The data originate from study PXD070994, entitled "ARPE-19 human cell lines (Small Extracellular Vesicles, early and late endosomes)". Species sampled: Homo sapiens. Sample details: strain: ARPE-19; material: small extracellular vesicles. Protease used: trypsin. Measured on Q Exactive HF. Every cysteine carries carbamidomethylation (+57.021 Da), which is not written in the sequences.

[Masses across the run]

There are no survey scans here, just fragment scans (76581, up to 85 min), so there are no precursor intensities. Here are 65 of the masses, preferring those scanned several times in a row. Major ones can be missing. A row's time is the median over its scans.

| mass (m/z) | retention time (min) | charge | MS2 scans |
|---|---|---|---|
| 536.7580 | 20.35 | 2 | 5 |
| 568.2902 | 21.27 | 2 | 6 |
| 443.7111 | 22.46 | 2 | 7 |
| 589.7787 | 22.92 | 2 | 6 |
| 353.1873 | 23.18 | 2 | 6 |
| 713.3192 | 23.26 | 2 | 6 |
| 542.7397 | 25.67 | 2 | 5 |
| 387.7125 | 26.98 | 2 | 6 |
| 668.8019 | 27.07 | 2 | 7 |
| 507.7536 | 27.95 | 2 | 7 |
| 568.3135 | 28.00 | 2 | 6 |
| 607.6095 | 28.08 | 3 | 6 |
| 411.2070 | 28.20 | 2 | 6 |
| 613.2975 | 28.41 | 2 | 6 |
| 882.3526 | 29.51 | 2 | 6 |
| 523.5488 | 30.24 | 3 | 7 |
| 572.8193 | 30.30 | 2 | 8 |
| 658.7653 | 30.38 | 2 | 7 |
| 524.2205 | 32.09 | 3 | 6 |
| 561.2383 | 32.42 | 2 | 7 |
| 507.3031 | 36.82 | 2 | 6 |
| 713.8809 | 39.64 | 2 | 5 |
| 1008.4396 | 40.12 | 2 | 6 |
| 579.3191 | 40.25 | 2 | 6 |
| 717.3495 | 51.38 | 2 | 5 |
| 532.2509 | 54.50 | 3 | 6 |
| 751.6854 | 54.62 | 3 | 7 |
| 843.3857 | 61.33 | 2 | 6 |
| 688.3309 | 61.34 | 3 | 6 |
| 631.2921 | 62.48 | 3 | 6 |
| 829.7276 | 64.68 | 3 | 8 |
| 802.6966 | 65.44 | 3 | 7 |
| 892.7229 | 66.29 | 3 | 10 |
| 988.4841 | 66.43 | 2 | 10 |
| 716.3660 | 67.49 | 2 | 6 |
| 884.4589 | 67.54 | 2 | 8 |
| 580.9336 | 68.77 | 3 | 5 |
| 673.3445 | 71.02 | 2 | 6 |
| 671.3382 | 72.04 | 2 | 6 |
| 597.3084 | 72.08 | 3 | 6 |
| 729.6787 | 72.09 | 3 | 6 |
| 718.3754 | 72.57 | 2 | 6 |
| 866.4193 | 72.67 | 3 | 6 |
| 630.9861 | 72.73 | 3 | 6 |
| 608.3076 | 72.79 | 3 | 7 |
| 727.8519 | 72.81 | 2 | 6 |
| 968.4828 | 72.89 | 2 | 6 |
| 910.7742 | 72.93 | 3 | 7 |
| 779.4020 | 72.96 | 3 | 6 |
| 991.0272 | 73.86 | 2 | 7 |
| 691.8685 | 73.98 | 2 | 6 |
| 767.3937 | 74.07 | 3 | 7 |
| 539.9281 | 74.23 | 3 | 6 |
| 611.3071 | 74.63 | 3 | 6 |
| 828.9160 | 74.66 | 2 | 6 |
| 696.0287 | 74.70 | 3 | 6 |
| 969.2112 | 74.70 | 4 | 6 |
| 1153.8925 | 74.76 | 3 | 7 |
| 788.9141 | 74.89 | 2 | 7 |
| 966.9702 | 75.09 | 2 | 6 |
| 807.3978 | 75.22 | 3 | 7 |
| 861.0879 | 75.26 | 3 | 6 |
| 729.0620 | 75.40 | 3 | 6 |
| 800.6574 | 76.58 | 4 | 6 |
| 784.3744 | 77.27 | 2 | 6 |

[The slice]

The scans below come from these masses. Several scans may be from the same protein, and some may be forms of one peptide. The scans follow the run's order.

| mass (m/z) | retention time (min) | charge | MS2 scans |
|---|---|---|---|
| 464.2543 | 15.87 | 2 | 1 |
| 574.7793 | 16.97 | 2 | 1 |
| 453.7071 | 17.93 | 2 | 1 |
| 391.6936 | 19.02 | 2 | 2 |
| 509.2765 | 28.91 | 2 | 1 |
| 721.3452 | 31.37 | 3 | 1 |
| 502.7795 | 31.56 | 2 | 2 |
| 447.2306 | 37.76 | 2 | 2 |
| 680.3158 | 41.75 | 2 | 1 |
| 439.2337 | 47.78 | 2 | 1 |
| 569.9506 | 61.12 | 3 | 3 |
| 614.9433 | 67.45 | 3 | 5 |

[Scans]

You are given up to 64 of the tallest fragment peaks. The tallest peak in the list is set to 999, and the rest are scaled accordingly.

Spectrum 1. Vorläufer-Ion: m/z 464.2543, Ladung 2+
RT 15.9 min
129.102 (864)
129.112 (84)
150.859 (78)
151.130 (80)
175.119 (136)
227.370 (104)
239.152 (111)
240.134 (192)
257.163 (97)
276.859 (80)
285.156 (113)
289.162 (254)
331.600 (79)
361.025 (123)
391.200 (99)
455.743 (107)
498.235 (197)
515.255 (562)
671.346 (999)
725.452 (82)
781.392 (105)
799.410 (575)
Best candidate: KQGVPENR
ID confidence: very strong, 99%
Protein: Plasma membrane calcium-transporting ATPase 4 (ATP2B4, P23634)
Peak identities: y1 (175.12); b2-H2O (239.15); b2-NH3 (240.13); b2 (257.16); QGV internal (285.16); y2 (289.16); y7-H2O++ (391.20); precursor-NH3++ (455.74); y4-NH3 (498.24); y4 (515.26); y6 (671.35); y7-H2O (781.39); y7 (799.41)

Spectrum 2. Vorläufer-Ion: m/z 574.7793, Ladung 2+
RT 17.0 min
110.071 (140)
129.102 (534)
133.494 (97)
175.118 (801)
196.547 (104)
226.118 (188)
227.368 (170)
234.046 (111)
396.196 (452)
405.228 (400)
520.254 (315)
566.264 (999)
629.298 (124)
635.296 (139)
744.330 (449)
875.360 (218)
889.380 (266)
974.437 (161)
Best candidate: NKDRDDMVR
ID confidence: strong, 95%
Protein: Plasma membrane calcium-transporting ATPase 4 (ATP2B4, P23634)
Peak identities: y1 (175.12); b2-NH3 (226.12); y6++ (396.20); y3 (405.23); y4 (520.25); precursor-NH3++ (566.26); b5 (629.30); b6 (744.33); b7 (875.36); y7-NH3 (889.38); b8 (974.44)

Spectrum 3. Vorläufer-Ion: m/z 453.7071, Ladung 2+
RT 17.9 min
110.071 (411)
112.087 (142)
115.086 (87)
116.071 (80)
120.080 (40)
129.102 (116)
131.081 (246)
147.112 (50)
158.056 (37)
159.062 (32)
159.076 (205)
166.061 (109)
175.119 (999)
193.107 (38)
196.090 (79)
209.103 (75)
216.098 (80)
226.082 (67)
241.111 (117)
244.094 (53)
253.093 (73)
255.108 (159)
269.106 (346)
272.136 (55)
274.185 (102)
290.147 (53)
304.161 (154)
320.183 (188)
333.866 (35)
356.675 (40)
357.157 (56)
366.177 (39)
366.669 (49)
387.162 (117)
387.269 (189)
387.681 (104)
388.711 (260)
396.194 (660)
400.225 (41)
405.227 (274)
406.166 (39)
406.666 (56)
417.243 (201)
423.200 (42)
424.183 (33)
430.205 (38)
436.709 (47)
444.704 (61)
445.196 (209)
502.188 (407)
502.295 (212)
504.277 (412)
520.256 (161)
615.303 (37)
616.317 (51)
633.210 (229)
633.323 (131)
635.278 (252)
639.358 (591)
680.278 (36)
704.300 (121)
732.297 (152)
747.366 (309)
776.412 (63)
Relative to scan 2, this peptide measures about 242.14 Da lighter. Recurring here: scan 2's y1, y3, y4 and y6++. Moved by the same mass: scan 2's b5 to 387.16 (b3 here), b6 to 502.19 (b4 here), b8 to 732.30 (b6 here).
Best candidate: DRDDMVR
ID confidence: very strong, 99%
Protein: Plasma membrane calcium-transporting ATPase 4 (ATP2B4, P23634) (or a close relative)
Peak identities: Imm-R-NH3 (112.09); y1 (175.12); b2-NH3 (255.11); b2 (272.14); y2 (274.19); b3 (387.16); y6-NH3++ (387.68); y6++ (396.19); y3 (405.23); precursor-H2O++ (444.70); precursor-NH3++ (445.20); b4 (502.19); y4 (520.26); y5 (635.28); a6 (704.30); b6 (732.30)

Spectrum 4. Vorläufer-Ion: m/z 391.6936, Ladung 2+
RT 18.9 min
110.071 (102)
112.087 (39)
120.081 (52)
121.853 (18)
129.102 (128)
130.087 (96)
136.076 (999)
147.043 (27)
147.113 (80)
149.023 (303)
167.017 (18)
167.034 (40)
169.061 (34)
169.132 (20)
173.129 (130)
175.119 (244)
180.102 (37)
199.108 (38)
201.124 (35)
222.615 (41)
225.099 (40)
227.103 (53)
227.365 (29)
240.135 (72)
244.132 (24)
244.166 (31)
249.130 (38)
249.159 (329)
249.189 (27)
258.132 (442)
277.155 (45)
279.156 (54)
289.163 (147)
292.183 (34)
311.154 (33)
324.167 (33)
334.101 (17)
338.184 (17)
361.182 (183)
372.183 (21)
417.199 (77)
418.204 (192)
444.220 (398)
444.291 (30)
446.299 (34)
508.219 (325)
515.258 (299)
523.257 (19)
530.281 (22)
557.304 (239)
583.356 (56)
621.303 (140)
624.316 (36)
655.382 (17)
Compared with scan 1, the neutral mass is about 145.12 Da lighter. Shared peaks include scan 1's y1, y2 and y4.
Best candidate: [-17.0265]-QGVPENR
ID confidence: strong, 95%
Protein: Plasma membrane calcium-transporting ATPase 4 (ATP2B4, P23634)
Peak identities: Imm-R-NH3 (112.09); b2 (169.06); y1 (175.12); a3 (240.14); y4-H2O++ (249.13); y4++ (258.13); y2 (289.16); y3 (418.20); y4 (515.26)

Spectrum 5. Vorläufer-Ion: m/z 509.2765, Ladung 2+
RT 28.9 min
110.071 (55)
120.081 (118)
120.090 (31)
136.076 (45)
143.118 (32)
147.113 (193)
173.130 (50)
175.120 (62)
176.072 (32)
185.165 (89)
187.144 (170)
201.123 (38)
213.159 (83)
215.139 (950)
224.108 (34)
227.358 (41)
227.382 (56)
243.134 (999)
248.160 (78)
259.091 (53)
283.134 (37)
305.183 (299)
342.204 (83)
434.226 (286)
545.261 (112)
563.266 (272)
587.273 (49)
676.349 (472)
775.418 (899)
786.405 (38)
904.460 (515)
Best candidate: IEVLEEGTK
ID confidence: very strong, 99%
Protein: Serpin E3 (SERPINE3, A8MV23)
Peak identities: y1 (147.11); VL-CO internal (185.17); VL internal (213.16); a2 (215.14); b2 (243.13); y2 (248.16); EE internal (259.09); y3 (305.18); b3 (342.20); y4 (434.23); y5-H2O (545.26); y5 (563.27); y6 (676.35); y7 (775.42); y8 (904.46)

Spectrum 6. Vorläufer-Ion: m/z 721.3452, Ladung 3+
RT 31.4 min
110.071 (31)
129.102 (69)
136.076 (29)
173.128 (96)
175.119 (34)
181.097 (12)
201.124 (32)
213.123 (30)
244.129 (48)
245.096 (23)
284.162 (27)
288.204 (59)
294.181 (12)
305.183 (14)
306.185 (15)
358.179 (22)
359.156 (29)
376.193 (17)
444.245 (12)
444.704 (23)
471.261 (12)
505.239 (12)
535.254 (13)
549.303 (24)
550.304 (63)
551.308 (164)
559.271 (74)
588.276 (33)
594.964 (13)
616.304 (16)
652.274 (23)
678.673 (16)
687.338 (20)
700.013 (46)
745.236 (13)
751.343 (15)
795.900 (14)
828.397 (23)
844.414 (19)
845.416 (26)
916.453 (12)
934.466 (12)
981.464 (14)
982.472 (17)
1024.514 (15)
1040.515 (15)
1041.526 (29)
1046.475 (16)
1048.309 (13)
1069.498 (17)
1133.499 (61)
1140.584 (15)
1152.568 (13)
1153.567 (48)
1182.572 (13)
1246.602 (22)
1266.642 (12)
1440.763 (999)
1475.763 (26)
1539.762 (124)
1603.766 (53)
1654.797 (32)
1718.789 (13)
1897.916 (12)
Best candidate: SLDKDPM[+15.9949]LLSGTHVM[+15.9949]EGSGR
ID confidence: very strong, 99%
Protein: Plasma membrane calcium-transporting ATPase 4 (ATP2B4, P23634)
Peak identities: Imm-H (110.07); a2 (173.13); y1 (175.12); b2 (201.12); y4-H2O (358.18); DKD internal (359.16); y4 (376.19); b4 (444.25); y8++ (444.70); y5 (505.24); b5 (559.27); y6-CH4SO (588.28); y17+++ (616.30); y6 (652.27); precursor-CH4SO+++ (700.01); y7 (751.34); b8 (916.45); y18++ (981.46); y10-CH4SO (982.47); y10 (1046.48); y11-CH4SO (1069.50); y11 (1133.50); y12 (1246.60); y15-CH4SO (1539.76); y15 (1603.77); y16-CH4SO (1654.80); y16 (1718.79); y18-CH4SO (1897.92)

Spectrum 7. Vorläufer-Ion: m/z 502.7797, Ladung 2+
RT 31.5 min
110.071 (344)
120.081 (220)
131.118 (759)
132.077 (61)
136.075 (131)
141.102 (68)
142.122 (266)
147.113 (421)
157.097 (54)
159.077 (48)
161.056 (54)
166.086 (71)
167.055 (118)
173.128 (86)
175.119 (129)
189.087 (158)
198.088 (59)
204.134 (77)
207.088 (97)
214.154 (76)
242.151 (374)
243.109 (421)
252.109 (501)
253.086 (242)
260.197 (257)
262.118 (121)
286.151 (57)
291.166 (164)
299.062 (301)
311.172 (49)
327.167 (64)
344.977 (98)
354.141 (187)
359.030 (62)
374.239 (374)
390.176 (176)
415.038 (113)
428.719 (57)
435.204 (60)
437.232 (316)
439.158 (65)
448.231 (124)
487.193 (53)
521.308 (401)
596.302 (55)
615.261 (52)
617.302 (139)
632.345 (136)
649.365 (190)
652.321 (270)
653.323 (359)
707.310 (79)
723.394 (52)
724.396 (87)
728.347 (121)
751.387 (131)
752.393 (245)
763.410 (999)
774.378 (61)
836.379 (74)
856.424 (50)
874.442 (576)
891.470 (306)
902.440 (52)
Best candidate: IQNQFNLK
ID confidence: very strong, 99%
Protein: Serpin E3 (SERPINE3, A8MV23)
Peak identities: Imm-F (120.08); y1 (147.11); a2 (214.15); b2 (242.15); y2 (260.20); y3 (374.24); NQF internal (390.18); y4 (521.31); y5-NH3 (632.35); y5 (649.37); y6 (763.41); y7-NH3 (874.44); y7 (891.47)

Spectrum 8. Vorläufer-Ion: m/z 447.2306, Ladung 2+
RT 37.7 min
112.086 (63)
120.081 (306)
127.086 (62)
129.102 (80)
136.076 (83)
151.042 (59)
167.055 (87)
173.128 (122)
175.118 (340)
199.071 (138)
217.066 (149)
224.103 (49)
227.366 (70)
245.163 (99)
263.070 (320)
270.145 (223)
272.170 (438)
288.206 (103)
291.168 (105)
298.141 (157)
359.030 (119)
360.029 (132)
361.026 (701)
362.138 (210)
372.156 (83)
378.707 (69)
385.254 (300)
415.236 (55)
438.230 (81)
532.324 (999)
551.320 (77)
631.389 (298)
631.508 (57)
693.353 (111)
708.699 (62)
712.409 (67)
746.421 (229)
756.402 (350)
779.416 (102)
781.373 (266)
Best candidate: M[+15.9949]DVFLPR
ID confidence: very strong, 99%
Protein: Serpin E3 (SERPINE3, A8MV23)
Peak identities: Imm-R-NH3 (112.09); Imm-F (120.08); y1 (175.12); b2-CH4SO (199.07); b2 (263.07); y2 (272.17); b3-CH4SO (298.14); b3 (362.14); y3 (385.25); precursor-H2O++ (438.23); y4 (532.32); y5 (631.39); y6 (746.42)

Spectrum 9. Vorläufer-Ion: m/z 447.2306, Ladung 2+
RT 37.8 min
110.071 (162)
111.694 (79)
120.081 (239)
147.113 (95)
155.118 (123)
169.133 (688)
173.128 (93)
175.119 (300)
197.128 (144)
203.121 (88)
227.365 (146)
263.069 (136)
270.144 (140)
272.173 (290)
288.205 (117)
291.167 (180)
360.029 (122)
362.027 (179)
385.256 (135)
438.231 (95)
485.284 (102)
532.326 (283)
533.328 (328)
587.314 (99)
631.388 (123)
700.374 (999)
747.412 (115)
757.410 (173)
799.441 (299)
Same precursor as scan 8 and at about the same time. Shared peaks include scan 8's b2, y1, y2, y3, y4 and y5.
Best candidate: M[+15.9949]DVFLPR
ID confidence: very strong, 99%
Protein: Serpin E3 (SERPINE3, A8MV23)
Peak identities: Imm-F (120.08); y1 (175.12); b2 (263.07); y2 (272.17); y3 (385.26); precursor-H2O++ (438.23); y4 (532.33); y5 (631.39)

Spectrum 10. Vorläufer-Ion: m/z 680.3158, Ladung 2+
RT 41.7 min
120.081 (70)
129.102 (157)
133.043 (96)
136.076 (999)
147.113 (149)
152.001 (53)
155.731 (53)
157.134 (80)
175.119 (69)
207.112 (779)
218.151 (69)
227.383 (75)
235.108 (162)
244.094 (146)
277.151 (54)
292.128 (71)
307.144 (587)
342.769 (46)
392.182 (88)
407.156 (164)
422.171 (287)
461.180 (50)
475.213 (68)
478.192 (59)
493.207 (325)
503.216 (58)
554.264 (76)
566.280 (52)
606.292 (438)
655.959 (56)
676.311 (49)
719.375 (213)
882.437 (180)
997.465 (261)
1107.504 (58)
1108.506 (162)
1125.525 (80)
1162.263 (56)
Best candidate: AYQDYILADCK
ID confidence: very strong, 99%
Protein: SHC SH2 domain-binding protein 1 (SHCBP1, Q8NEM2)
Peak identities: y1-H2O (129.10); Imm-C(cam) (133.04); Imm-Y (136.08); y1 (147.11); a2 (207.11); b2 (235.11); QD internal (244.09); YQ internal (292.13); y2 (307.14); DYI internal (392.18); YQD internal (407.16); y3 (422.17); b4 (478.19); y4 (493.21); y9-H2O++ (554.26); y5 (606.29); y6 (719.38); y7 (882.44); y8 (997.47); y9-H2O (1107.50); y9-NH3 (1108.51); y9 (1125.53)

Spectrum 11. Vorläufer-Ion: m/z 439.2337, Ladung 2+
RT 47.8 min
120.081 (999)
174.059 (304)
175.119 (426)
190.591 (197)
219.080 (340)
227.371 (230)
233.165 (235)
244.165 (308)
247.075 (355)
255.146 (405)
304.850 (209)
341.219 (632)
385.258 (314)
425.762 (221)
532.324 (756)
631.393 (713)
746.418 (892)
Against scan 8, the neutral mass is about 15.99 Da lighter. Shared peaks include scan 8's y1, y3, y4, y5 and y6. Moved by the same mass: scan 8's b2 to 247.08.
Best candidate: MDVFLPR
ID confidence: very strong, 99%
Protein: Serpin E3 (SERPINE3, A8MV23)
Peak identities: Imm-F (120.08); y1 (175.12); a2 (219.08); b2 (247.08); y2-NH3 (255.15); y3 (385.26); y4 (532.32); y5 (631.39); y6 (746.42)

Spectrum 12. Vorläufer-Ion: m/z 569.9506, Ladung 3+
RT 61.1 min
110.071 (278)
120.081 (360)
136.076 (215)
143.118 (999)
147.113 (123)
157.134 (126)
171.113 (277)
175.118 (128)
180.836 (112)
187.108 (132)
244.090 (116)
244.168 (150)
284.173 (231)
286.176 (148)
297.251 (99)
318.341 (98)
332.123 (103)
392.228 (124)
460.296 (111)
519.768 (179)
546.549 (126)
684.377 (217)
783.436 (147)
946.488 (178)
Best candidate: GISGQDGFYVSEAIHK
ID confidence: strong, 90%
Protein: Serpin E3 (SERPINE3, A8MV23)
Peak identities: Imm-H (110.07); Imm-F (120.08); Imm-Y (136.08); a2 (143.12); y1 (147.11); b2 (171.11); VS internal (187.11); y2 (284.17); y7++ (392.23); y6 (684.38); y7 (783.44); y8 (946.49)

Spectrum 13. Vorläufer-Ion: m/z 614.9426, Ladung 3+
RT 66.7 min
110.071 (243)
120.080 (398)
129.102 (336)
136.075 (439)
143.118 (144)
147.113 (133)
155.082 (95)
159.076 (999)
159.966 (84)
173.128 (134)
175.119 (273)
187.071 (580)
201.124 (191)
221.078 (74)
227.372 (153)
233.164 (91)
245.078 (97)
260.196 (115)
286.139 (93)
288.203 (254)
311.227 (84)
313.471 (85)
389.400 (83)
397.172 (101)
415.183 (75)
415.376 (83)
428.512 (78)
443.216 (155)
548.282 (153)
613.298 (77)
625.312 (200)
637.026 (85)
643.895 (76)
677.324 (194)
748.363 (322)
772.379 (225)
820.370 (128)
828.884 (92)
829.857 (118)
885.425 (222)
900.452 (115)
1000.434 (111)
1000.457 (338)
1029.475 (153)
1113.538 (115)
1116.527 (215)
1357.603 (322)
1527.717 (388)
Best candidate: DAEGLDEIDHAEMELR
ID confidence: very strong, 99%
Protein: Plasma membrane calcium-transporting ATPase 4 (ATP2B4, P23634)
Peak identities: Imm-H (110.07); a2 (159.08); y1 (175.12); b2 (187.07); DE internal (245.08); GLD internal (286.14); y2 (288.20); EGLD internal (415.18); y7++ (443.22); y4 (548.28); y5 (677.32); y6 (748.36); y14-NH3++ (820.37); y14++ (828.88); y7 (885.43); y8 (1000.46); y9 (1113.54); y11 (1357.60); y13 (1527.72)

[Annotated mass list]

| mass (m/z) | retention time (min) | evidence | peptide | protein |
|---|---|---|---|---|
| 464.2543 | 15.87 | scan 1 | KQGVPENR | ATP2B4 |
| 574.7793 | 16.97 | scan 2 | NKDRDDMVR | ATP2B4 |
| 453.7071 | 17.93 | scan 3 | DRDDMVR | ATP2B4 (or a close relative) |
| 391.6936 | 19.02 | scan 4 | [-17.0265]-QGVPENR | ATP2B4 |
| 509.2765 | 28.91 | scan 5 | IEVLEEGTK | SERPINE3 |
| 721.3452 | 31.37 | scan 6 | SLDKDPM[+15.9949]LLSGTHVM[+15.9949]EGSGR | ATP2B4 |
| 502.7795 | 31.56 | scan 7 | IQNQFNLK | SERPINE3 |
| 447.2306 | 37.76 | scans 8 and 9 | M[+15.9949]DVFLPR | SERPINE3 |
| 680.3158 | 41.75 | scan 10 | AYQDYILADCK | SHCBP1 |
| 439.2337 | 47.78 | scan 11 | MDVFLPR | SERPINE3 |
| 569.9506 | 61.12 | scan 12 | GISGQDGFYVSEAIHK | SERPINE3 |
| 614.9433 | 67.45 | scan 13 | DAEGLDEIDHAEMELR | ATP2B4 |

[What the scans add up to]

- Scans 1, 2, 3, 4, 6 and 13: 6 peptides of Plasma membrane calcium-transporting ATPase 4 (ATP2B4, P23634). These scans cover residues 249-268, 303-310, 616-624 and 1072-1087 of its 1241 residues. 1 of the peptides could also come from a close relative.
- Scans 5, 7, 8, 9, 11 and 12: 4 peptides of Serpin E3 (SERPINE3, A8MV23). These scans cover residues 294-300, 303-310, 331-346 and 349-357 of its 424 residues.